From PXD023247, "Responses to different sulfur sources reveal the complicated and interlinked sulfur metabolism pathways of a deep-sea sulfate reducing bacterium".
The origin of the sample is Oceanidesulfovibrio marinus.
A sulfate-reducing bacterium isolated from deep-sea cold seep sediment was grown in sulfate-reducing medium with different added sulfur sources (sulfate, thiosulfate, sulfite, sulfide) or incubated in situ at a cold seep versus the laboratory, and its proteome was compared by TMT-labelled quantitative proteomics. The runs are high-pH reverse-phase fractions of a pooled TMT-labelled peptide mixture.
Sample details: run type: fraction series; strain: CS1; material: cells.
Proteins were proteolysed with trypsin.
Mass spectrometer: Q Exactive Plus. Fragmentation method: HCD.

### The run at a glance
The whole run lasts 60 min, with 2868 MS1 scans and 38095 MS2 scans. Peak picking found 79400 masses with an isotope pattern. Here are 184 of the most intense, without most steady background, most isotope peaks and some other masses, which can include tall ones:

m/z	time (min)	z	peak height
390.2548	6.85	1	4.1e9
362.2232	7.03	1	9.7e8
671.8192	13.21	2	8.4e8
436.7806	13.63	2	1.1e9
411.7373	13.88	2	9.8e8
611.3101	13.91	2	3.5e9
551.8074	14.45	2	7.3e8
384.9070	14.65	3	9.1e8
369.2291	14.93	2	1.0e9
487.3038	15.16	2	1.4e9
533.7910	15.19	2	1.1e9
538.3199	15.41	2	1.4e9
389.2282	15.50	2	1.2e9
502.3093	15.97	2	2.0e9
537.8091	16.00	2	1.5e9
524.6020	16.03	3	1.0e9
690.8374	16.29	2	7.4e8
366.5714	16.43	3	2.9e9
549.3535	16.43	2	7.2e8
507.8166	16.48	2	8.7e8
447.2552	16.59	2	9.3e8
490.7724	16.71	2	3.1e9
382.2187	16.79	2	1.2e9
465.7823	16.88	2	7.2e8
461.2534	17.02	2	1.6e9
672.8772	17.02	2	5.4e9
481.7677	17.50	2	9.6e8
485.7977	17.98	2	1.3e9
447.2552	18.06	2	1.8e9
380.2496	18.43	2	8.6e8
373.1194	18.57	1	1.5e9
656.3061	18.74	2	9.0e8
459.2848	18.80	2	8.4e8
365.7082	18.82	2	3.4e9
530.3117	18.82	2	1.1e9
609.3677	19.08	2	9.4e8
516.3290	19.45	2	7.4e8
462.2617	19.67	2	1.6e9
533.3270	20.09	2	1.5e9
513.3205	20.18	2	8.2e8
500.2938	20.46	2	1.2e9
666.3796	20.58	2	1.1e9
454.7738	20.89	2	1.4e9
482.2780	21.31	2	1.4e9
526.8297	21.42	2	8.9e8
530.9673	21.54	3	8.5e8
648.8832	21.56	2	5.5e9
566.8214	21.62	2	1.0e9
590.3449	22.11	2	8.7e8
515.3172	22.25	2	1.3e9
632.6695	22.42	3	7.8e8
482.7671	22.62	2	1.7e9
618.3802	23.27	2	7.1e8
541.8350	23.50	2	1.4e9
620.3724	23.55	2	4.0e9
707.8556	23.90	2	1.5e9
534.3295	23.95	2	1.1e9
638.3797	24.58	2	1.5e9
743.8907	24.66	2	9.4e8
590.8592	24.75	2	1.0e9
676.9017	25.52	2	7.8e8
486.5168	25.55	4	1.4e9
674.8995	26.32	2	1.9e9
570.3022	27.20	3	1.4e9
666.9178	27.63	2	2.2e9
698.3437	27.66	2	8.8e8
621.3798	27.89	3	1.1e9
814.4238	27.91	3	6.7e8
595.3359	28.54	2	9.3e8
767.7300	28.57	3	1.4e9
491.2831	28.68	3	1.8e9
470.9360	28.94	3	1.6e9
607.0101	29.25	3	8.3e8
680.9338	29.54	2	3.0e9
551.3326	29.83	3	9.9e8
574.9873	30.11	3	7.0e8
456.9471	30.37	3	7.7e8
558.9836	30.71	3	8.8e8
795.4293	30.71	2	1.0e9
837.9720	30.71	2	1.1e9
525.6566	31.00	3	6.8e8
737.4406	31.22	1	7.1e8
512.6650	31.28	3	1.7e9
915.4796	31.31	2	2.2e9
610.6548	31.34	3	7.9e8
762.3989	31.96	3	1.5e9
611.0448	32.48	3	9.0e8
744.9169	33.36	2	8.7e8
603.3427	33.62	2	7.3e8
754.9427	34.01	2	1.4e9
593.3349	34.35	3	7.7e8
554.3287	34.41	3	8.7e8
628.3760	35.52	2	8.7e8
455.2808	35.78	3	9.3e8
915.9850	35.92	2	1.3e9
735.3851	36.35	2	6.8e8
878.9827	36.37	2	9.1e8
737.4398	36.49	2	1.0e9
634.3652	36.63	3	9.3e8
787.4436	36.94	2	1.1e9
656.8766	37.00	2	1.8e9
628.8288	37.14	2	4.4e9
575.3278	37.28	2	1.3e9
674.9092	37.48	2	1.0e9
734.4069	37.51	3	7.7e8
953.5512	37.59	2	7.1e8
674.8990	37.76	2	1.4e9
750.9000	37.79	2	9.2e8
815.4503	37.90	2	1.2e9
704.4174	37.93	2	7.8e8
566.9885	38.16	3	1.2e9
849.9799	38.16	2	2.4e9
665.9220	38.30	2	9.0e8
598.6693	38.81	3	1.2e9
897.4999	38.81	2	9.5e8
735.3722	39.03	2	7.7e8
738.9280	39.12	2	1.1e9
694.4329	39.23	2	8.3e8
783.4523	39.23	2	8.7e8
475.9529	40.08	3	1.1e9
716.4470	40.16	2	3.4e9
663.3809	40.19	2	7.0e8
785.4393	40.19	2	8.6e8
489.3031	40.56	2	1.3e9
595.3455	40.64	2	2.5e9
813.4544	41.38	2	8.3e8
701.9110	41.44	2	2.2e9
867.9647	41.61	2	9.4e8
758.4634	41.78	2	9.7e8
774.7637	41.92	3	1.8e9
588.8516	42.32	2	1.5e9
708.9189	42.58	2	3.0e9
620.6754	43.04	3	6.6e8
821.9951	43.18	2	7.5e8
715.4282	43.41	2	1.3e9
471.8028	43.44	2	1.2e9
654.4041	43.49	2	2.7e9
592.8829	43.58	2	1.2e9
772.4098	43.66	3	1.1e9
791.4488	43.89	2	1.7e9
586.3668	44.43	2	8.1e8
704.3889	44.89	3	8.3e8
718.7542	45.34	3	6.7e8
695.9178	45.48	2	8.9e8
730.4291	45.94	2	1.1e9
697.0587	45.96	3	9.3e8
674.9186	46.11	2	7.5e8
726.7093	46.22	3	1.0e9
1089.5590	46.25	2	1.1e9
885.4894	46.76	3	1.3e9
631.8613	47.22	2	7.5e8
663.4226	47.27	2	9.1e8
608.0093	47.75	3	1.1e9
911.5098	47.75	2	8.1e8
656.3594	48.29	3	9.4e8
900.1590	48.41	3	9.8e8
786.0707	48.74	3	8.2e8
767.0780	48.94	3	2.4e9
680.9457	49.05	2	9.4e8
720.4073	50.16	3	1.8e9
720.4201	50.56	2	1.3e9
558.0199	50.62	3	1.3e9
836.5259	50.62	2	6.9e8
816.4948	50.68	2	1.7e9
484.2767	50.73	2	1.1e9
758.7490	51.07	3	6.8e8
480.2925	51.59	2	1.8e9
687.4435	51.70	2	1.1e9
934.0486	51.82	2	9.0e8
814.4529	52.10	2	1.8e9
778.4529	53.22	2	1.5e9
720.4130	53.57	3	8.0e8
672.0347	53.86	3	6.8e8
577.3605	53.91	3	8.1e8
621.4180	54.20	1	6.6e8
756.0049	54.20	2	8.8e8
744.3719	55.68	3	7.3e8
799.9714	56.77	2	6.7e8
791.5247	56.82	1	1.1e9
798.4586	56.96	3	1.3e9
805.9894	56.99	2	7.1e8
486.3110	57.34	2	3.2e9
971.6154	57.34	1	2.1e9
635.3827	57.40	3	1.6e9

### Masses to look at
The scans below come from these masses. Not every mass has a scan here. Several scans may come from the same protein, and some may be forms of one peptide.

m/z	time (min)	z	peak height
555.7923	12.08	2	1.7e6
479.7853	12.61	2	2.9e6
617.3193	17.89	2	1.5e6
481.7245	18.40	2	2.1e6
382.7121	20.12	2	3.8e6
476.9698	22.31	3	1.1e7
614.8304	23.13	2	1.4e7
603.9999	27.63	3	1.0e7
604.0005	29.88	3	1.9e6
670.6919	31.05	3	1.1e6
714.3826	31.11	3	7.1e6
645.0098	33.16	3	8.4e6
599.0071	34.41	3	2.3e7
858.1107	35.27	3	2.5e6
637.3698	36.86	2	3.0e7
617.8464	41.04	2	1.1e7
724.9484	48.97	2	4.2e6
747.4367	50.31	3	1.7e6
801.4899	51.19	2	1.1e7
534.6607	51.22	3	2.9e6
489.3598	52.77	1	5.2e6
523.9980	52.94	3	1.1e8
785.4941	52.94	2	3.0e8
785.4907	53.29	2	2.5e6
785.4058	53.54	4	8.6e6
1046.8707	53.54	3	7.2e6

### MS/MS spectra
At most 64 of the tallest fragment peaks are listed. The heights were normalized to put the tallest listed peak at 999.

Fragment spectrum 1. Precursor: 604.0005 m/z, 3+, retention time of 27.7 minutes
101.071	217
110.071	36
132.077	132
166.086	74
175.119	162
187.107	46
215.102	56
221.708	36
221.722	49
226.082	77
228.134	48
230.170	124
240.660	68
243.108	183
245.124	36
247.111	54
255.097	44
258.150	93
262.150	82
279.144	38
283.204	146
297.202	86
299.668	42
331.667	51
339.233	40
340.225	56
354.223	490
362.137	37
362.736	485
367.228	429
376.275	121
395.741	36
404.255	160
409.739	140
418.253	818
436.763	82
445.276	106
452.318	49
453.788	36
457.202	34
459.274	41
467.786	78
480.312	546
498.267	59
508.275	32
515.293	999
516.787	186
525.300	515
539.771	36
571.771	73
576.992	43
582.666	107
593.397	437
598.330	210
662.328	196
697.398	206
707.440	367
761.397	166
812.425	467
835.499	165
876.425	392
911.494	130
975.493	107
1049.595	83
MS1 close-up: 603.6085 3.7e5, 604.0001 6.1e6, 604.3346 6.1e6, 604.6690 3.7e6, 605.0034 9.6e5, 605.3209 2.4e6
Fragment assignments: Imm-Q at 101.071 | Imm-H at 110.071 | y1 at 175.119 | int VS at 187.107 | int VD at 215.102 | int LN at 228.134 | intact tag at 230.170 | b2²⁺ at 240.660 | int NQ at 243.108 | y2-NH3 at 245.124 | int VM[Oxidation] at 247.111 | y5²⁺ at 258.150 | y2 at 262.150 | b3²⁺ at 297.202 | y6-CH4SO²⁺ at 299.668 | y6²⁺ at 331.667 | a1 at 339.233 | b4²⁺ at 354.223 | int DVM[Oxidation] at 362.137 | b1 at 367.228 | b5-NH3²⁺ at 409.739 | b5²⁺ at 418.253 | a2 at 452.318 | int NQVD at 457.202 | b6-NH3²⁺ at 459.274 | b6²⁺ at 467.786 | b2 at 480.312 | y5-NH3 at 498.267 | y5 at 515.293 | b7-NH3²⁺ at 516.787 | b7²⁺ at 525.300 | p-CH4SO³⁺ at 582.666 | b3 at 593.397 | y6-CH4SO at 598.330 | y6 at 662.328 | y7-CH4SO at 697.398 | b4 at 707.440 | y7 at 761.397 | y8-CH4SO at 812.425 | b5 at 835.499 | y8 at 876.425 | y9-CH4SO at 911.494 | y9 at 975.493 | b7 at 1049.595
ID: [TMT6plex]-HLLNQVDVM[Oxidation]PGVSR - 0.99
Source protein: Choloylglycine hydrolase/NAAA C-terminal domain-containing protein (DQK91_19730, A0A6P1ZCF4)

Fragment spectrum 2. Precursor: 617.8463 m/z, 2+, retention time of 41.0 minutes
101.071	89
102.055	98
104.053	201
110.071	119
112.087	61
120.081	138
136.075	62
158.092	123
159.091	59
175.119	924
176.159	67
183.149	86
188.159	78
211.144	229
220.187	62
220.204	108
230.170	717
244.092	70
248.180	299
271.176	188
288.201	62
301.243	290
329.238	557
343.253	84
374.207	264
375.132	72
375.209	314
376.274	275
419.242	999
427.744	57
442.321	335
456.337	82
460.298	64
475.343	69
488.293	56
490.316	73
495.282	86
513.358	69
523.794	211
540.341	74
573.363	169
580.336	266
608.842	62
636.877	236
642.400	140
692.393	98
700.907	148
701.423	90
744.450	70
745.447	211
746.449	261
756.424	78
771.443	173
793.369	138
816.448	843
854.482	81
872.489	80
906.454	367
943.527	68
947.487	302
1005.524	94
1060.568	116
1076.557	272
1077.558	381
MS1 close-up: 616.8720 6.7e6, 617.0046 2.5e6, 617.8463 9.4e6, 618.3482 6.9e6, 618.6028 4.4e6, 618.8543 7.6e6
Fragment assignments: Imm-Q at 101.071 | Imm-M at 104.053 | Imm-R-NH3 at 112.087 | y1-NH3 at 158.092 | y1 at 175.119 | intact tag at 230.170 | int QD at 244.092 | y2-NH3 at 271.176 | y2 at 288.201 | a1 at 301.243 | b1 at 329.238 | int MQD at 375.132 | y3 at 419.242 | b2 at 442.321 | b3 at 573.363 | p-H2O²⁺ at 608.842 | b4 at 701.423 | y6 at 793.369 | b5 at 816.448 | y7 at 906.454 | b6 at 947.487 | b7 at 1060.568
ID: [TMT6plex]-VIMQDMLR - 0.99
Source protein: 2,3-bisphosphoglycerate-independent phosphoglycerate mutase (gpmI, A0ABX6NBA1)

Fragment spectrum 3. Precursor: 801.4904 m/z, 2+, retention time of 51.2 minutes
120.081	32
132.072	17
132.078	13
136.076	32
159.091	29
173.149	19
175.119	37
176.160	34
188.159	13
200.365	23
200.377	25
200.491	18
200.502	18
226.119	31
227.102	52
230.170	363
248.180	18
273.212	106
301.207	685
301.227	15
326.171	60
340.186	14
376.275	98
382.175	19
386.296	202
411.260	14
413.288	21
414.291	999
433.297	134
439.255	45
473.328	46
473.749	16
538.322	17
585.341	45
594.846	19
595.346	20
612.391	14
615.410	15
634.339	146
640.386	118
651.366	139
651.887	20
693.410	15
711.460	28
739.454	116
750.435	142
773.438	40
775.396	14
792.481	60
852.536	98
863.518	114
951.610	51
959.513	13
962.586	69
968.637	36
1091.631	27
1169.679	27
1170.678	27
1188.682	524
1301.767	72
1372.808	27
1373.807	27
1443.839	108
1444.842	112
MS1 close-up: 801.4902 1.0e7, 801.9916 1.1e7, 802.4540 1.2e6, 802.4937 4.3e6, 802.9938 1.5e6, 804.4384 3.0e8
Fragment assignments: Imm-W at 159.091 | int PE at 227.102 | intact tag at 230.170 | a1 at 273.212 | b1 at 301.207 | int PEV at 326.171 | int LPE at 340.186 | y1 at 376.275 | a2 at 386.296 | b2 at 414.291 | y2 at 433.297 | int LPEV at 439.255 | int PEVIV at 538.322 | y8²⁺ at 594.846 | y8²⁺ M+1 at 595.346 | a4 at 612.391 | y3-NH3 at 634.339 | b4 at 640.386 | y3 at 651.366 | a5 at 711.460 | b5 at 739.454 | y4 at 750.435 | p-H2O²⁺ at 792.481 | b6 at 852.536 | y5 at 863.518 | b7 at 951.610 | y6 at 962.586 | y7 at 1091.631 | b8 at 1169.679 | y8-H2O at 1170.678 | y8 at 1188.682 | y9 at 1301.767
ID: [TMT6plex]-ALPEVIVW[Dioxidation]GK[TMT6plex] - 0.90
Source protein: Choloylglycine hydrolase/NAAA C-terminal domain-containing protein (DQK91_19730, A0A6P1ZCF4)

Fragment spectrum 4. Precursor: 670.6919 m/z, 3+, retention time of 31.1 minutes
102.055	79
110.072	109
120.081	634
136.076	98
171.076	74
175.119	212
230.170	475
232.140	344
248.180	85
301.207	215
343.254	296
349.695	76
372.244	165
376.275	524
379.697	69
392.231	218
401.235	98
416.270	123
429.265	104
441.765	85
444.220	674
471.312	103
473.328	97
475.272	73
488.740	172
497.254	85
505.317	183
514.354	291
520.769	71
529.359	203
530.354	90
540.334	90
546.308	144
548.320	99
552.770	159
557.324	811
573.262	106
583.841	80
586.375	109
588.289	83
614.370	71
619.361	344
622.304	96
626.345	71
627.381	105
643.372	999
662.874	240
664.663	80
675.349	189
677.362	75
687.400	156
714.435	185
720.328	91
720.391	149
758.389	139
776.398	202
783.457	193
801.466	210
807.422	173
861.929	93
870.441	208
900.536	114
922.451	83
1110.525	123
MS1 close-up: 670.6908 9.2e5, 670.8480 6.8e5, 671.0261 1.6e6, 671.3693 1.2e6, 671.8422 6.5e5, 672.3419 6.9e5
Fragment assignments: Imm-E at 102.055 | intact tag at 230.170 | y1 at 376.275 | b2 at 416.270 | y2 at 505.317 | b3 at 529.359 | b4 at 586.375 | y3 at 619.361 | b5 at 714.435 | b6-H2O at 783.457 | b6 at 801.466 | y5 at 807.422 | b7 at 900.536 | y6 at 922.451 | y8 at 1110.525
ID: [TMT6plex]-SVLGQSVSTDGMNEK[TMT6plex] - 0.99
Source protein: Choloylglycine hydrolase/NAAA C-terminal domain-containing protein (DQK91_19730, A0A6P1ZCF4)

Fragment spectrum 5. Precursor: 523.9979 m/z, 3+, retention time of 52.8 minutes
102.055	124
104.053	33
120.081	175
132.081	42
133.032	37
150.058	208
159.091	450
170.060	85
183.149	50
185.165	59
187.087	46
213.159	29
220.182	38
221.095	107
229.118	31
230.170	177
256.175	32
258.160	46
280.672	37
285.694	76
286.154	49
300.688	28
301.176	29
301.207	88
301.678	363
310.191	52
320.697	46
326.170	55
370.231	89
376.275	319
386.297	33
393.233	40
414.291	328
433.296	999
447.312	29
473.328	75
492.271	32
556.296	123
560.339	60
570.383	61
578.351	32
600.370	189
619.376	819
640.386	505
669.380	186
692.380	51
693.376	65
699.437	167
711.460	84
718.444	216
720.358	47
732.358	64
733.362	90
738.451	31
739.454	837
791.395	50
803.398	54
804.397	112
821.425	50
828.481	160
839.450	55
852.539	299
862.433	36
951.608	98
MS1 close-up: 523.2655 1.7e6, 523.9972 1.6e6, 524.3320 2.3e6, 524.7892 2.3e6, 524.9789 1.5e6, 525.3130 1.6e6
Compared with scan 3, this peptide measures about 31.99 Da lighter. The peaks in common include that scan's b1, b2, b4, b5, b6, b7, y1 and y2. Shifted by that mass: scan 3's y3 to 619.376, y4 to 718.444.
Fragment assignments: Imm-E at 102.055 | Imm-W at 159.091 | int VI-CO at 185.165 | int VI at 213.159 | int EV at 229.118 | intact tag at 230.170 | int VW-CO at 258.160 | int VW at 286.154 | b1 at 301.207 | y3-NH3²⁺ at 301.678 | y3²⁺ at 310.191 | int PEV at 326.170 | y1 at 376.275 | a2 at 386.297 | b2 at 414.291 | y2 at 433.296 | y3 at 619.376 | b4 at 640.386 | a5 at 711.460 | y4 at 718.444 | b5 at 739.454 | b6 at 852.539 | b7 at 951.608
ID: [TMT6plex]-ALPEVIVWGK[TMT6plex] - 0.99
Source protein: Choloylglycine hydrolase/NAAA C-terminal domain-containing protein (DQK91_19730, A0A6P1ZCF4)

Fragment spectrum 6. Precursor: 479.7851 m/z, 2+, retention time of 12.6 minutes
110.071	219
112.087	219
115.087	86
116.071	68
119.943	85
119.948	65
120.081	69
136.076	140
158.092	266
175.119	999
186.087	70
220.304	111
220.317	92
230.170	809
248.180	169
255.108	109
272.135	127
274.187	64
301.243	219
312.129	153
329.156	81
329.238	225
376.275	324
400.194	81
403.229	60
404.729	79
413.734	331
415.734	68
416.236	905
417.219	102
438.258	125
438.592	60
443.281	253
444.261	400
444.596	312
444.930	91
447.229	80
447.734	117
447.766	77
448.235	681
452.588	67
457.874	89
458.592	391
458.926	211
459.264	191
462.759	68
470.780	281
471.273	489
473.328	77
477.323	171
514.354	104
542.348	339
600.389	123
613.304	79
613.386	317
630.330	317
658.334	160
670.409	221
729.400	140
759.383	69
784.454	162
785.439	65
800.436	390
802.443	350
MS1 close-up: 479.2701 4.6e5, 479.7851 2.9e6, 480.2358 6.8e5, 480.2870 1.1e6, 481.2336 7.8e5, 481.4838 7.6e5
Fragment assignments: Imm-R-NH3 at 112.087 | y1-NH3 at 158.092 | y1 at 175.119 | intact tag at 230.170 | y2-NH3 at 272.135 | a1 at 301.243 | y3-NH3 at 329.156 | b1 at 329.238 | y4-NH3 at 400.194 | y4 at 417.219 | b2 at 443.281 | p-H2O²⁺ at 470.780 | p-NH3²⁺ at 471.273 | a3 at 514.354 | b3 at 542.348 | y6-NH3 at 613.304 | b4 at 613.386 | y6 at 630.330 | b5 at 670.409 | b6 at 784.454
ID: [TMT6plex]-VNVAGNR - 0.99
Source protein: Thioredoxin (DQK91_08090, A0A6P1ZHM6)

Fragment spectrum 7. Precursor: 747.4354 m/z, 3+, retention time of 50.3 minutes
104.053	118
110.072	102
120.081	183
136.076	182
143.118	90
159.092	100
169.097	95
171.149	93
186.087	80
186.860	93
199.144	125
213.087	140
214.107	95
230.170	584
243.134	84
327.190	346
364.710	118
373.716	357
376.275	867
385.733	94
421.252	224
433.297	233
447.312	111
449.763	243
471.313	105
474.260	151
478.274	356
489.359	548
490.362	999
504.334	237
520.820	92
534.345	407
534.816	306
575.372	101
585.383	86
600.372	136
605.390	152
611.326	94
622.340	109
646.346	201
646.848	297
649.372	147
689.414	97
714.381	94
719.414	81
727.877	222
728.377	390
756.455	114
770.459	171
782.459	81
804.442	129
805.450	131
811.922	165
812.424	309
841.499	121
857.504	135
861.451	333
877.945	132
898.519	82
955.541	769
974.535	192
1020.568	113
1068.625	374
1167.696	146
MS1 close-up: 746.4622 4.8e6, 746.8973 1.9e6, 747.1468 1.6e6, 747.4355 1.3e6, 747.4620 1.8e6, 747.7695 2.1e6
Fragment assignments: int AGG at 186.087 | intact tag at 230.170 | y5-H2O²⁺ at 364.710 | y5²⁺ at 373.716 | y1 at 376.275 | y2 at 433.297 | y3 at 534.345 | b3 at 585.383 | y4 at 649.372 | b5 at 770.459 | b6 at 841.499 | y6 at 861.451 | b7 at 898.519 | b8 at 955.541 | y7 at 974.535 | b9 at 1068.625 | b10 at 1167.696
ID: [TMT6plex]-LLEGQAGGIVVLDPDTGK[TMT6plex] - 0.99
Source protein: Penicillin-binding protein 2 (mrdA, A0A6M4XAS8)

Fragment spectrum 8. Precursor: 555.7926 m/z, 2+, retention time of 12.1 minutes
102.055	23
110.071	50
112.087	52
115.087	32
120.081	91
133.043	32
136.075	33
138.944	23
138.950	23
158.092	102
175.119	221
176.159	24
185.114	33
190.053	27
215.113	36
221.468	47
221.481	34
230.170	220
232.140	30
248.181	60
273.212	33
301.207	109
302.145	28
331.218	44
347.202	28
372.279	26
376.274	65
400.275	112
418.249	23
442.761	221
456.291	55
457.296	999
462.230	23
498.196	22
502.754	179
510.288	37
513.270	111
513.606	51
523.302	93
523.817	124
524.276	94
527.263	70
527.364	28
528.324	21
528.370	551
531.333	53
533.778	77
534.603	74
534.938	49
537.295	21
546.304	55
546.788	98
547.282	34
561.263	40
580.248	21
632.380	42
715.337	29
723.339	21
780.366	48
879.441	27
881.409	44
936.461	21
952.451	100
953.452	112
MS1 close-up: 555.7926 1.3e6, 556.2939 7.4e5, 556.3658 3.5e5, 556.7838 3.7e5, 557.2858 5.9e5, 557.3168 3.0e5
Fragment assignments: Imm-R-NH3 at 112.087 | Imm-C(cam) at 133.043 | y1-NH3 at 158.092 | y1 at 175.119 | y2-NH3 at 215.113 | intact tag at 230.170 | y2 at 232.140 | y3-NH3 at 302.145 | b1 at 331.218 | b2 at 418.249 | b3 at 531.333 | p-H2O²⁺ at 546.788 | p-NH3²⁺ at 547.282 | y5 at 580.248 | b4 at 632.380 | y7 at 780.366 | b6 at 879.441 | b7 at 936.461
ID: [TMT6plex]-TSLTC[Carbamidomethyl]SGR - 0.99
Source protein: 2,3-bisphosphoglycerate-independent phosphoglycerate mutase (gpmI, A0ABX6NBA1)

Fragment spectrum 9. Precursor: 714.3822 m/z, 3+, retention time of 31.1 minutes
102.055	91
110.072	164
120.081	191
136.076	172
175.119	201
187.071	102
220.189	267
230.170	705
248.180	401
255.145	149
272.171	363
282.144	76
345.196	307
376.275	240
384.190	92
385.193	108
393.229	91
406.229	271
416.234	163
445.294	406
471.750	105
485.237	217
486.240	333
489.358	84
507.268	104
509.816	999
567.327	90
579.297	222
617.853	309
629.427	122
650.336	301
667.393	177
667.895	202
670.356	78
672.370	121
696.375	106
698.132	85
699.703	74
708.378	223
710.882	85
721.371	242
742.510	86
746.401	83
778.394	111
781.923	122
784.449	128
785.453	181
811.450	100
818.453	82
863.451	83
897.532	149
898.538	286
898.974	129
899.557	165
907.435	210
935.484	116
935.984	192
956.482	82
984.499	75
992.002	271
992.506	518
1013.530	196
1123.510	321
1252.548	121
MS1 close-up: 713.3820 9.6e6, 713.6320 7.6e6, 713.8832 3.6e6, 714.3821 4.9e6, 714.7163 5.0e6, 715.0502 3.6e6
Fragment assignments: Imm-E at 102.055 | Imm-F at 120.081 | Imm-Y at 136.076 | y1 at 175.119 | int GE at 187.071 | intact tag at 230.170 | y2-NH3 at 255.145 | y2 at 272.171 | b1 at 345.196 | b2 at 416.234 | y5²⁺ at 445.294 | y6²⁺ at 509.816 | y7²⁺ at 567.327 | b3 at 579.297 | y8²⁺ at 617.853 | y3 at 629.427 | b4 at 650.336 | p-H2O³⁺ at 708.378 | y10²⁺ at 710.882 | b5 at 721.371 | y4 at 742.510 | y11²⁺ at 746.401 | b6 at 778.394 | y12²⁺ at 781.923 | y13²⁺ at 863.451 | y14²⁺ at 898.974 | b7 at 907.435 | b13²⁺ at 935.484 | b13²⁺ M+1 at 935.984 | b9 at 1123.510 | b10 at 1252.548
ID: [TMT6plex]-DAYAAGETDEFIK[TMT6plex]PR - 0.99
Source protein: 2,3-bisphosphoglycerate-independent phosphoglycerate mutase (gpmI, A0ABX6NBA1)

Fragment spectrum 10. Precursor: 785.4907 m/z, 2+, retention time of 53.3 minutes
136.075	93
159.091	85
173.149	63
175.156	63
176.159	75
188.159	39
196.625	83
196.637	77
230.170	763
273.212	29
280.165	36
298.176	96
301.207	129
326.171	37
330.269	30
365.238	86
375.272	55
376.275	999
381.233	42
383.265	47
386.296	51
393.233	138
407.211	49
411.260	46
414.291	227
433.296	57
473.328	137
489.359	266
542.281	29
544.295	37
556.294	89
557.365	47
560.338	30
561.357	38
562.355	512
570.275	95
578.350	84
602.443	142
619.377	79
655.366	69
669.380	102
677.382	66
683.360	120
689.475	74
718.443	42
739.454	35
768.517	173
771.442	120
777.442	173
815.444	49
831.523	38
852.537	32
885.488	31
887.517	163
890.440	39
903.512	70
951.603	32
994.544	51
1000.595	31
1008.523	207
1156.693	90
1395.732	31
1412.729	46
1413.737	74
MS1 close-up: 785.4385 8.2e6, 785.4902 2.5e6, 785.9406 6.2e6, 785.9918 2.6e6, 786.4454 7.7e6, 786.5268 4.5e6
Same neutral mass as scan 5, in a different charge state. Recurring here: that scan's b2, b5, b6, b7, y1, y2, y3 and y4.
Fragment assignments: Imm-W at 159.091 | intact tag at 230.170 | a1 at 273.212 | b1 at 301.207 | int PEV at 326.171 | y1 at 376.275 | a2 at 386.296 | b2 at 414.291 | y2 at 433.296 | y3 at 619.377 | y4 at 718.443 | b5 at 739.454 | y5 at 831.523 | b6 at 852.537 | b7 at 951.603 | y8 at 1156.693
ID: [TMT6plex]-ALPEVIVWGK[TMT6plex] - 0.99
Source protein: Choloylglycine hydrolase/NAAA C-terminal domain-containing protein (DQK91_19730, A0A6P1ZCF4)

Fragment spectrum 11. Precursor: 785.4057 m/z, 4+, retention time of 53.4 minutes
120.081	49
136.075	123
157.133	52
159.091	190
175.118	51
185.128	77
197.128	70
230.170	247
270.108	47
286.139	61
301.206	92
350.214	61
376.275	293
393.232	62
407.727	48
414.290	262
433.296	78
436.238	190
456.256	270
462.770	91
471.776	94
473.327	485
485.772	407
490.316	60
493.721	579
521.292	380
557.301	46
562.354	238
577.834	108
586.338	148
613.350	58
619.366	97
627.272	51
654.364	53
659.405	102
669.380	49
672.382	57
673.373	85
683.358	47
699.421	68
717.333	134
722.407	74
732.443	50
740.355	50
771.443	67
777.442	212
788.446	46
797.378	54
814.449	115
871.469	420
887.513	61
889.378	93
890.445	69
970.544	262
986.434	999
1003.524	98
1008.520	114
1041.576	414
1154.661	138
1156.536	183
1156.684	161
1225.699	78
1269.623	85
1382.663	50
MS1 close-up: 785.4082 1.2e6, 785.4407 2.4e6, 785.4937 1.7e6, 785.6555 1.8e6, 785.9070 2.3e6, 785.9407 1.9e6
Fragment assignments: int AI-CO at 157.133 | y1 at 175.118 | int AI at 185.128 | intact tag at 230.170 | int PGD at 270.108 | int LDG at 286.139 | y4 at 456.256 | y9²⁺ at 493.721 | y5 at 557.301 | b3 at 586.338 | b4 at 699.421 | y6 at 717.333 | b5 at 814.449 | b6 at 871.469 | y8 at 889.378 | b7 at 970.544 | y9 at 986.434 | b8 at 1041.576 | b9 at 1154.661 | y11 at 1156.536 | b10 at 1225.699 | y12 at 1269.623
ID: [TMT6plex]-DLQLDGVAIAGTGN[Deamidated]GSGLLGLPGDC[Carbamidomethyl]TPPSR - 0.90
Source protein: Choloylglycine hydrolase/NAAA C-terminal domain-containing protein (DQK91_19730, A0A6P1ZCF4)

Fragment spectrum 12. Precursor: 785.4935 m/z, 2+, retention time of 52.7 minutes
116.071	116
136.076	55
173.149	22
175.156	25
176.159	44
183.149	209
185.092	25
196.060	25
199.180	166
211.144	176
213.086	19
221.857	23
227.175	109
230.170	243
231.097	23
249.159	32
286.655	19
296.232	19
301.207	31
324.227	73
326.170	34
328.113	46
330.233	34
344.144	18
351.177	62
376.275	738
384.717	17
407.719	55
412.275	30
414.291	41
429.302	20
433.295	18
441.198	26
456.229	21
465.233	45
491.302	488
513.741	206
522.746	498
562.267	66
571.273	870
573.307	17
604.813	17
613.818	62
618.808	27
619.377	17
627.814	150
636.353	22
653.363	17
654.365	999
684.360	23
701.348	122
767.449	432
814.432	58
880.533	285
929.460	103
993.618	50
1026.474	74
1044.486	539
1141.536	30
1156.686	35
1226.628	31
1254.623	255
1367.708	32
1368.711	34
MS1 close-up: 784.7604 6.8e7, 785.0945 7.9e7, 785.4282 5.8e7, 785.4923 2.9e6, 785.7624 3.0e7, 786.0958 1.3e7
Same neutral mass as scan 5, at another charge and at about the same time. Shared peaks include scan 5's b1, b2, y1, y2 and y3.
Fragment assignments: intact tag at 230.170 | b1 at 301.207 | y1 at 376.275 | b2 at 414.291 | y2 at 433.295 | y3 at 619.377 | y8 at 1156.686
ID: [TMT6plex]-ALPEVIVWGK[TMT6plex] - 0.90
Source protein: Choloylglycine hydrolase/NAAA C-terminal domain-containing protein (DQK91_19730, A0A6P1ZCF4)

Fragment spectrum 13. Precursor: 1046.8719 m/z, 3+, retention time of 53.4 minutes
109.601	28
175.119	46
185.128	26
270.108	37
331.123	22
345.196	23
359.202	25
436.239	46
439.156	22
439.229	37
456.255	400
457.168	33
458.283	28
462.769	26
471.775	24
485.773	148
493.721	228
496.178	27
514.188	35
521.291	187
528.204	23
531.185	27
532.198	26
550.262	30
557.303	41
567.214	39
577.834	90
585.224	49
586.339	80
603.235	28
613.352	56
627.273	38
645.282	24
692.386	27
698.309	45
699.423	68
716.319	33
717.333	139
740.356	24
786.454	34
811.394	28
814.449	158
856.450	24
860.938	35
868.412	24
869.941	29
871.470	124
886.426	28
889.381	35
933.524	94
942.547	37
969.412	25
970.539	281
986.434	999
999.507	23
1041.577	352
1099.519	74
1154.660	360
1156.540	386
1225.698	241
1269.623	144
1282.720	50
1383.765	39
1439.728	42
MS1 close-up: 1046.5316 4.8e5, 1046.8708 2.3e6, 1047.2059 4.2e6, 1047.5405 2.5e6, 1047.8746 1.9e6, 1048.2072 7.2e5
Same neutral mass as scan 11, in a different charge state and at about the same time. The peaks in common include that scan's y4, y5, y6, y8, y9, y9²⁺, y11 and y12.
Fragment assignments: y1 at 175.119 | int AI at 185.128 | int PGD at 270.108 | int GTGN[Deamidated] at 331.123 | b1 at 345.196 | y3 at 359.202 | y4-NH3 at 439.229 | y4 at 456.255 | b2 at 458.283 | y9²⁺ at 493.721 | int PGDC[Carbamidomethyl]T at 531.185 | y10²⁺ at 550.262 | y5 at 557.303 | b3 at 586.339 | b4 at 699.423 | y6 at 717.333 | a5 at 786.454 | b5 at 814.449 | b6 at 871.470 | y8 at 889.381 | a7 at 942.547 | y9-NH3 at 969.412 | b7 at 970.539 | y9 at 986.434 | b8 at 1041.577 | y10 at 1099.519 | b9 at 1154.660 | y11 at 1156.540 | b10 at 1225.698 | y12 at 1269.623 | b11 at 1282.720 | b12 at 1383.765 | y14 at 1439.728
ID: [TMT6plex]-DLQLDGVAIAGTGN[Deamidated]GSGLLGLPGDC[Carbamidomethyl]TPPSR - 0.90
Source protein: Choloylglycine hydrolase/NAAA C-terminal domain-containing protein (DQK91_19730, A0A6P1ZCF4)

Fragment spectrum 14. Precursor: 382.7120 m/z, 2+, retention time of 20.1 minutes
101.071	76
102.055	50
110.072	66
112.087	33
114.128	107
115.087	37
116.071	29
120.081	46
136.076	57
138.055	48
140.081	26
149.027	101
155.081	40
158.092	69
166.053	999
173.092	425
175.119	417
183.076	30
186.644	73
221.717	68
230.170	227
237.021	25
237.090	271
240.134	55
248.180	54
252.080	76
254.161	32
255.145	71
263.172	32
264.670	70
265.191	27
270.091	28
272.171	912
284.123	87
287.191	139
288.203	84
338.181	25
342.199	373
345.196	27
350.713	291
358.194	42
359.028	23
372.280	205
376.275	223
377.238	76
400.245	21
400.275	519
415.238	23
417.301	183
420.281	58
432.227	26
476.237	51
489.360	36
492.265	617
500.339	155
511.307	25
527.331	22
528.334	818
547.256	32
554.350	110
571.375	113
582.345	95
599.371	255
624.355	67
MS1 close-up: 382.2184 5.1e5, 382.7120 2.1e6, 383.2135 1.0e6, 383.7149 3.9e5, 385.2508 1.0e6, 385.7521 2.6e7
Fragment assignments: -
ID: unidentified

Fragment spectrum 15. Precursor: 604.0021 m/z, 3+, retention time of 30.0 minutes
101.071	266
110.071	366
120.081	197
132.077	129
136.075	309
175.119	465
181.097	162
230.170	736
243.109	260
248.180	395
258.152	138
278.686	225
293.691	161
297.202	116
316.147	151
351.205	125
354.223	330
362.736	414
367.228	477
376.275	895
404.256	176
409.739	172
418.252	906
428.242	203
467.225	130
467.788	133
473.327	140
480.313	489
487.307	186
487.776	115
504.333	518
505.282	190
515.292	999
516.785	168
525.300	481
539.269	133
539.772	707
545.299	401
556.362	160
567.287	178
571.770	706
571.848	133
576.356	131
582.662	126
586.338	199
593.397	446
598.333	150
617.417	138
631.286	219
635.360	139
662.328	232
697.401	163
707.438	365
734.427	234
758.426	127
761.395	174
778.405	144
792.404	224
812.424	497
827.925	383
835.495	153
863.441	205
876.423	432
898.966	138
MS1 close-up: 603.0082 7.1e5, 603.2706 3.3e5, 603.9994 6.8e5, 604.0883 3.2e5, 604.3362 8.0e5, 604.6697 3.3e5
Same precursor as scan 1, but 2 min later. Shared peaks include scan 1's b6²⁺, b7²⁺, y1, y5, y5²⁺, y6, y7 and y8.
Fragment assignments: Imm-Q at 101.071 | Imm-H at 110.071 | y1 at 175.119 | intact tag at 230.170 | y5²⁺ at 258.152 | b3²⁺ at 297.202 | b4²⁺ at 354.223 | b1 at 367.228 | b5-NH3²⁺ at 409.739 | b5²⁺ at 418.252 | b6²⁺ at 467.788 | b2 at 480.313 | y5 at 515.292 | b7-NH3²⁺ at 516.785 | b7²⁺ at 525.300 | p-CH4SO³⁺ at 582.662 | b3 at 593.397 | y6-CH4SO at 598.333 | y6 at 662.328 | y7-CH4SO at 697.401 | b4 at 707.438 | y7 at 761.395 | y8-CH4SO at 812.424 | b5 at 835.495 | y8 at 876.423
ID: [TMT6plex]-HLLNQVDVM[Oxidation]PGVSR - 0.99
Source protein: Choloylglycine hydrolase/NAAA C-terminal domain-containing protein (DQK91_19730, A0A6P1ZCF4)

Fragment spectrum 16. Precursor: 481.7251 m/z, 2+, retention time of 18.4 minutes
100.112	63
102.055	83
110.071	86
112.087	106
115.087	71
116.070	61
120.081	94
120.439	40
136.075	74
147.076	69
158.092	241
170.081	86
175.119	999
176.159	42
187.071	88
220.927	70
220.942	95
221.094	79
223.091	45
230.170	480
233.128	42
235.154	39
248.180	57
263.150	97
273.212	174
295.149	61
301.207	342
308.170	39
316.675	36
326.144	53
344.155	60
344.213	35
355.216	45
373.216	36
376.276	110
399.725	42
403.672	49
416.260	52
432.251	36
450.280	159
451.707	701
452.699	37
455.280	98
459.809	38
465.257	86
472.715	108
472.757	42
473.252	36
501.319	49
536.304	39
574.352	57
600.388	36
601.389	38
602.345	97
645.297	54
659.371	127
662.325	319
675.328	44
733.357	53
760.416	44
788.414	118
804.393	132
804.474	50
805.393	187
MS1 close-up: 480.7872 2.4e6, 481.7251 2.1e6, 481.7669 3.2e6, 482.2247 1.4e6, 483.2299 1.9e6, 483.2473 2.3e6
Fragment assignments: -
ID: unknown

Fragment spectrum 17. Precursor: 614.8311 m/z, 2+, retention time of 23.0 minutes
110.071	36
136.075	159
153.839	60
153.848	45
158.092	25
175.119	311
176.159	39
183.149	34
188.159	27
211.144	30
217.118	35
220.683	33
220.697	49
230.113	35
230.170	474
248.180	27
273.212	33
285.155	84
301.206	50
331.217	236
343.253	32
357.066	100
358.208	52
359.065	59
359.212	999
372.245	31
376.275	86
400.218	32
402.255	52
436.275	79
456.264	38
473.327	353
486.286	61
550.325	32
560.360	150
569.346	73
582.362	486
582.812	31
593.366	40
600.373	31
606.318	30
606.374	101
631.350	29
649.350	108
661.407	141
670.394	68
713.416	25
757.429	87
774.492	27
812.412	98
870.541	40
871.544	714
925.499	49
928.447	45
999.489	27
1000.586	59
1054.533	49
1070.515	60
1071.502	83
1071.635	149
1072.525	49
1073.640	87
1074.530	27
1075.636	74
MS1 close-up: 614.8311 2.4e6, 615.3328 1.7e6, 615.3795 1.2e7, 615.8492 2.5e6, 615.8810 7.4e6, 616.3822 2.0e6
Fragment assignments: Imm-Y at 136.075 | y1-NH3 at 158.092 | y1 at 175.119 | intact tag at 230.170 | a1 at 273.212 | b1 at 301.206 | b2 at 372.245 | y3-NH3 at 400.218 | b3 at 486.286 | p-NH3²⁺ at 606.318 | b4 at 649.350 | b5 at 812.412 | b6 at 925.499 | y7 at 928.447 | b7 at 1054.533
ID: [TMT6plex]-AANYYLER - 0.99
Source protein: NADH-quinone oxidoreductase subunit L (E8L03_00070, A0ABX6NB69)

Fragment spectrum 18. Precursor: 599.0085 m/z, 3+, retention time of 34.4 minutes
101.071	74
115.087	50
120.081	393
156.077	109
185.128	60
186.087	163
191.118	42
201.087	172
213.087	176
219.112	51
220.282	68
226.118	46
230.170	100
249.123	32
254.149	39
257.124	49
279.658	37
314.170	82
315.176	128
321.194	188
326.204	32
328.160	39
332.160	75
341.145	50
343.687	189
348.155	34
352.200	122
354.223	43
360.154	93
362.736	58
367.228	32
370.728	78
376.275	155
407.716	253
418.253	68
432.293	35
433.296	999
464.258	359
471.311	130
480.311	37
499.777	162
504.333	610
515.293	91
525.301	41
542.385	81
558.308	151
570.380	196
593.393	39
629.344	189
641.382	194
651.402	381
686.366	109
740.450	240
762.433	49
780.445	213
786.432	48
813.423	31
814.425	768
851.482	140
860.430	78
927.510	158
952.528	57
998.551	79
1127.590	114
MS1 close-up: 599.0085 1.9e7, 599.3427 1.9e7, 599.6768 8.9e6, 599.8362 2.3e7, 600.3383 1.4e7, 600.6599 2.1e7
Fragment assignments: Imm-Q at 101.071 | intact tag at 230.170 | b4²⁺ at 354.223 | b1 at 367.228 | b5²⁺ at 418.253 | b2 at 480.311 | y5 at 515.293 | b7²⁺ at 525.301 | b3 at 593.393 | y8 at 860.430
ID: [TMT6plex]-HLLNQVDVMPGVSR as its M+1 isotope - 0.40
Source protein: Choloylglycine hydrolase/NAAA C-terminal domain-containing protein (DQK91_19730, A0A6P1ZCF4), if the peptide is right

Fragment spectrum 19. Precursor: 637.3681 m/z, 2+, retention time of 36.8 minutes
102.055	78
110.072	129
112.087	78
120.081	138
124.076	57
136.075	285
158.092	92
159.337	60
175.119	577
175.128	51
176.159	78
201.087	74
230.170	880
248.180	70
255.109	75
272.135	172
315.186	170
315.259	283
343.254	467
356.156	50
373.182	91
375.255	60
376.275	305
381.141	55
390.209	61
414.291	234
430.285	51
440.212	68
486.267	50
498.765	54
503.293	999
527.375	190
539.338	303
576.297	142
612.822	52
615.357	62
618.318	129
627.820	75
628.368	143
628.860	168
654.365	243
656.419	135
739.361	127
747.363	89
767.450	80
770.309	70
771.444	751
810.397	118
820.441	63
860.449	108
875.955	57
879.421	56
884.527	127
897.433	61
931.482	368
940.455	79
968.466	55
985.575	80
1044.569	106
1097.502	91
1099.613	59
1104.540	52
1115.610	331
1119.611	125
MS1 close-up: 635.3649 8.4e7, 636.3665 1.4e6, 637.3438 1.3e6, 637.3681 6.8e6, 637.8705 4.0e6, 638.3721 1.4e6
Fragment assignments: Imm-E at 102.055 | Imm-R-NH3 at 112.087 | y1-NH3 at 158.092 | y1 at 175.119 | intact tag at 230.170 | y2-NH3 at 272.135 | a1 at 315.259 | b1 at 343.254 | y3-NH3 at 373.182 | y3 at 390.209 | b2 at 414.291 | y4-NH3 at 486.267 | y4 at 503.293 | b3 at 527.375 | y5 at 618.318 | p-H2O²⁺ at 628.368 | p-NH3²⁺ at 628.860 | b4 at 656.419 | y6 at 747.363 | b5 at 771.444 | y7 at 860.449 | b6 at 884.527 | y8 at 931.482 | b7 at 985.575 | b8 at 1099.613
ID: [TMT6plex]-IAIEDLTNR - 0.99
Source protein: Choloylglycine hydrolase/NAAA C-terminal domain-containing protein (DQK91_19730, A0A6P1ZCF4)

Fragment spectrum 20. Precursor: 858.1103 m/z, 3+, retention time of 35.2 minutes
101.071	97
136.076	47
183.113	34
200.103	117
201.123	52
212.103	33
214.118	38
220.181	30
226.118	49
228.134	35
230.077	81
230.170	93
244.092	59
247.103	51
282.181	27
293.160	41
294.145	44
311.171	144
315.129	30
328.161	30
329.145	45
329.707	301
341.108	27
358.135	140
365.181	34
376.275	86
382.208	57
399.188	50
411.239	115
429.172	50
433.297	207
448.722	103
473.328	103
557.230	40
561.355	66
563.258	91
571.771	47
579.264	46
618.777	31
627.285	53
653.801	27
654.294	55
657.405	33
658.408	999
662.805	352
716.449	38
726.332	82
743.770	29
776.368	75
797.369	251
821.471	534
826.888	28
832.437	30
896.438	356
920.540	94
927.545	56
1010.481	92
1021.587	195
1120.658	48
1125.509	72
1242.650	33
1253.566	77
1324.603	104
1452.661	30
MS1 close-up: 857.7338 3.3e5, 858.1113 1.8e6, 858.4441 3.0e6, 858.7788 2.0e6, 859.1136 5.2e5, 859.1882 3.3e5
Fragment assignments: Imm-Q at 101.071 | Imm-Y at 136.076 | int VT-H2O at 183.113 | int QA at 200.103 | int VT at 201.123 | int VN at 214.118 | int PQ at 226.118 | int QV at 228.134 | int ND at 230.077 | intact tag at 230.170 | int DQ at 244.092 | int DQA at 315.129 | int QAQ at 328.161 | int VND at 329.145 | y4²⁺ at 329.707 | int NDQ at 358.135 | y1 at 376.275 | y5²⁺ at 411.239 | int NDQA at 429.172 | y2 at 433.297 | y3 at 561.355 | b3 at 579.264 | y4 at 658.408 | b4 at 726.332 | b5 at 797.369 | y5 at 821.471 | b6-CH4SO at 832.437 | b6 at 896.438 | y6 at 920.540 | b7 at 1010.481 | y7 at 1021.587 | y8 at 1120.658 | b8 at 1125.509 | b9 at 1253.566 | b10 at 1324.603 | b11 at 1452.661
ID: [TMT6plex]-SM[Oxidation]DFAVNDQAQVTVYPQGK[TMT6plex] - 0.99
Source protein: Choloylglycine hydrolase/NAAA C-terminal domain-containing protein (DQK91_19730, A0A6P1ZCF4)

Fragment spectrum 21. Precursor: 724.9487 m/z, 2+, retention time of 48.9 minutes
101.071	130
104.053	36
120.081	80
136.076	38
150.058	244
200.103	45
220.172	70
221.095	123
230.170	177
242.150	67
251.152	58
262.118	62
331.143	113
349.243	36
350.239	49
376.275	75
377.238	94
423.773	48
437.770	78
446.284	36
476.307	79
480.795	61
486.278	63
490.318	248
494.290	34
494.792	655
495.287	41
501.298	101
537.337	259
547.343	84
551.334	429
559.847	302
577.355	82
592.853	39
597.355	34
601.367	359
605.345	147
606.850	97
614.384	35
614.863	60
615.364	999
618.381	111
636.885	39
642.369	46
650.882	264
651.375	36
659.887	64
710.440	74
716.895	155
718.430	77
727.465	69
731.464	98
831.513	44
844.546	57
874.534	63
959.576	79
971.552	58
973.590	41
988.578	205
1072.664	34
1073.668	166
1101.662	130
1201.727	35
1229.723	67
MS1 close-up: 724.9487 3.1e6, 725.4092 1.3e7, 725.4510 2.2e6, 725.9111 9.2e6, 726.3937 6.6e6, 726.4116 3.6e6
Fragment assignments: Imm-F at 120.081 | intact tag at 230.170 | a1 at 349.243 | y1 at 376.275 | b1 at 377.238 | b2 at 476.307 | y3 at 490.318 | b3 at 547.343 | y4 at 605.345 | b4 at 618.381 | y5 at 718.430 | b5 at 731.464 | y6 at 831.513 | b6 at 844.546 | b7 at 959.576 | y8 at 973.590 | y9 at 1072.664
ID: [TMT6plex]-FVAALLN[Deamidated]GGK[TMT6plex] - 0.99
Source protein: Penicillin-binding protein 2 (mrdA, A0A6M4XAS8)

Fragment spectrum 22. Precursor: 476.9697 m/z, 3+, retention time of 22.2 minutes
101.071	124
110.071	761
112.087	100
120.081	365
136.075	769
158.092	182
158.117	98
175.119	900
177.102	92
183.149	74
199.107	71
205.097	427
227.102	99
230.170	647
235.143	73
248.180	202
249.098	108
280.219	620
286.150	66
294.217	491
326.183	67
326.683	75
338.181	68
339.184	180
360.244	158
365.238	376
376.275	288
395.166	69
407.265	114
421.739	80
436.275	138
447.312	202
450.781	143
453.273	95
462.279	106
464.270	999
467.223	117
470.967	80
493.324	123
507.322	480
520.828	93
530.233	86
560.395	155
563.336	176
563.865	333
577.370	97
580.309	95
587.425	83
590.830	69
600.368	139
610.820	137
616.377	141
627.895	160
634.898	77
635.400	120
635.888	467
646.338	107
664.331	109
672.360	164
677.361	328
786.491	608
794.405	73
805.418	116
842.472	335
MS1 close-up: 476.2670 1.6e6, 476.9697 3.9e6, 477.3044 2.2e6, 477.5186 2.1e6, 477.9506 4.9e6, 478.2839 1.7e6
Fragment assignments: Imm-Q at 101.071 | Imm-R-NH3 at 112.087 | y1-NH3 at 158.092 | y1 at 175.119 | intact tag at 230.170 | y2-NH3 at 286.150 | b1²⁺ at 294.217 | b3²⁺ at 407.265 | y7²⁺ at 421.739 | b4²⁺ at 450.781 | p-H2O³⁺ at 470.967 | b5²⁺ at 507.322 | b6²⁺ at 563.865 | b1 at 587.425 | y5 at 616.377 | b7²⁺ at 627.895 | y7 at 842.472
ID: [TMT6plex]-K[TMT6plex]PESLIQR - 0.98
Source protein: Site-specific DNA-methyltransferase (E8L03_10895, A0ABX6NIG6)

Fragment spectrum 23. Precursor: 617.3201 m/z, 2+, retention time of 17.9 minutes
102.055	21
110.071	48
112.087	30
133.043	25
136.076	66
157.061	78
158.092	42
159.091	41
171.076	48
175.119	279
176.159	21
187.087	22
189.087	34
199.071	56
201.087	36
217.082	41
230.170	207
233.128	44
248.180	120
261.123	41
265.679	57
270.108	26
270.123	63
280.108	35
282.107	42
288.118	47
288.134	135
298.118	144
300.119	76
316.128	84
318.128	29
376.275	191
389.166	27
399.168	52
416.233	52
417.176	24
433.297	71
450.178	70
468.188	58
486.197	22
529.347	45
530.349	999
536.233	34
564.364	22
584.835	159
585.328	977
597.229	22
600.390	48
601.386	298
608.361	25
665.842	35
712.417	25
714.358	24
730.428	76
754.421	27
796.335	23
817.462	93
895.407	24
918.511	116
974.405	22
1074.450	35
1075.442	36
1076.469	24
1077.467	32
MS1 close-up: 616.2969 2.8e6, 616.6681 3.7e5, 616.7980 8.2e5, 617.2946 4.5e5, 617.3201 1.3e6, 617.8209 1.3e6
Fragment assignments: a1 at 102.055 | Imm-W at 159.091 | int TS-H2O at 171.076 | int TS at 189.087 | int SE-H2O at 199.071 | int EA at 201.087 | int SE at 217.082 | intact tag at 230.170 | int SEA-H2O at 270.108 | int SEA at 288.118 | a2 at 288.134 | b2-H2O at 298.118 | int TSE-H2O at 300.119 | b2 at 316.128 | int TSE at 318.128 | y1 at 376.275 | int TSEA at 389.166 | b3-H2O at 399.168 | b3 at 417.176 | y2 at 433.297 | b4-H2O at 486.197 | y3 at 530.349 | y4 at 601.386 | y5-H2O at 712.417 | y5 at 730.428 | y6 at 817.462 | y7 at 918.511
ID: EWTSEAPGK[TMT6plex] - 0.99
Source protein: Choloylglycine hydrolase/NAAA C-terminal domain-containing protein (DQK91_19730, A0A6P1ZCF4)

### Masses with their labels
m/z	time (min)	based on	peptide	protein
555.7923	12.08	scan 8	[TMT6plex]-TSLTC[Carbamidomethyl]SGR	gpmI
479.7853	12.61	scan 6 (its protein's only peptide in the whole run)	[TMT6plex]-VNVAGNR	Thioredoxin (A0A6P1ZHM6) (rests on one peptide)
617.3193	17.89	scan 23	EWTSEAPGK[TMT6plex]	Choloylglycine hydrolase/NAAA C-terminal domain-containing protein (A0A6P1ZCF4)
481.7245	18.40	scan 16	not assigned	-
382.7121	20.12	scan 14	not assigned	-
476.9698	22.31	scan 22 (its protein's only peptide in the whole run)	[TMT6plex]-K[TMT6plex]PESLIQR	Site-specific DNA-methyltransferase (A0ABX6NIG6) (rests on one peptide)
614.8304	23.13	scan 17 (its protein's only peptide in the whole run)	[TMT6plex]-AANYYLER	NADH-quinone oxidoreductase subunit L (A0ABX6NB69) (rests on one peptide)
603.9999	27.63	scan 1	[TMT6plex]-HLLNQVDVM[Oxidation]PGVSR	Choloylglycine hydrolase/NAAA C-terminal domain-containing protein (A0A6P1ZCF4)
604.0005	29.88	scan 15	[TMT6plex]-HLLNQVDVM[Oxidation]PGVSR	Choloylglycine hydrolase/NAAA C-terminal domain-containing protein (A0A6P1ZCF4)
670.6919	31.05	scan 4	[TMT6plex]-SVLGQSVSTDGMNEK[TMT6plex]	Choloylglycine hydrolase/NAAA C-terminal domain-containing protein (A0A6P1ZCF4)
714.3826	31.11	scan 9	[TMT6plex]-DAYAAGETDEFIK[TMT6plex]PR	gpmI
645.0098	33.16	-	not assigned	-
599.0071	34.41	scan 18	[TMT6plex]-HLLNQVDVMPGVSR as its M+1 isotope (only a guess)	Choloylglycine hydrolase/NAAA C-terminal domain-containing protein (A0A6P1ZCF4), if the peptide is right
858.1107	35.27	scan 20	[TMT6plex]-SM[Oxidation]DFAVNDQAQVTVYPQGK[TMT6plex]	Choloylglycine hydrolase/NAAA C-terminal domain-containing protein (A0A6P1ZCF4)
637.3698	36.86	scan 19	[TMT6plex]-IAIEDLTNR	Choloylglycine hydrolase/NAAA C-terminal domain-containing protein (A0A6P1ZCF4)
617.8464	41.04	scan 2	[TMT6plex]-VIMQDMLR	gpmI
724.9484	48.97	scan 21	[TMT6plex]-FVAALLN[Deamidated]GGK[TMT6plex]	mrdA
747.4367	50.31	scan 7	[TMT6plex]-LLEGQAGGIVVLDPDTGK[TMT6plex]	mrdA
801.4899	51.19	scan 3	[TMT6plex]-ALPEVIVW[Dioxidation]GK[TMT6plex]	Choloylglycine hydrolase/NAAA C-terminal domain-containing protein (A0A6P1ZCF4)
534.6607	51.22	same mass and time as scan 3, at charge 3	[TMT6plex]-ALPEVIVW[Dioxidation]GK[TMT6plex]	Choloylglycine hydrolase/NAAA C-terminal domain-containing protein (A0A6P1ZCF4)
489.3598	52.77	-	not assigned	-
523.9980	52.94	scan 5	[TMT6plex]-ALPEVIVWGK[TMT6plex]	Choloylglycine hydrolase/NAAA C-terminal domain-containing protein (A0A6P1ZCF4)
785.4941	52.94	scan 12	[TMT6plex]-ALPEVIVWGK[TMT6plex]	Choloylglycine hydrolase/NAAA C-terminal domain-containing protein (A0A6P1ZCF4)
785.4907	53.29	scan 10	[TMT6plex]-ALPEVIVWGK[TMT6plex]	Choloylglycine hydrolase/NAAA C-terminal domain-containing protein (A0A6P1ZCF4)
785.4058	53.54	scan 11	[TMT6plex]-DLQLDGVAIAGTGN[Deamidated]GSGLLGLPGDC[Carbamidomethyl]TPPSR	Choloylglycine hydrolase/NAAA C-terminal domain-containing protein (A0A6P1ZCF4)
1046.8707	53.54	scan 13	[TMT6plex]-DLQLDGVAIAGTGN[Deamidated]GSGLLGLPGDC[Carbamidomethyl]TPPSR	Choloylglycine hydrolase/NAAA C-terminal domain-containing protein (A0A6P1ZCF4)

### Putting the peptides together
- Scans 1, 3, 4, 5, 10, 11, 12, 13, 15, 19, 20 and 23: 7 peptides of Choloylglycine hydrolase/NAAA C-terminal domain-containing protein (DQK91_19730, A0A6P1ZCF4). These scans cover residues 60-87, 103-117, 165-174, 242-271, 297-310 and 325-333 of its 379 residues. Scan 18 may belong here too.
- Scans 2, 8 and 9: 3 peptides of 2,3-bisphosphoglycerate-independent phosphoglycerate mutase (gpmI, A0ABX6NBA1). These scans cover residues 46-53, 77-84 and 224-238 of its 522 residues.
- Scans 7 and 21: 2 peptides of Penicillin-binding protein 2 (mrdA, A0A6M4XAS8). These scans cover residues 257-274 and 458-467 of its 601 residues.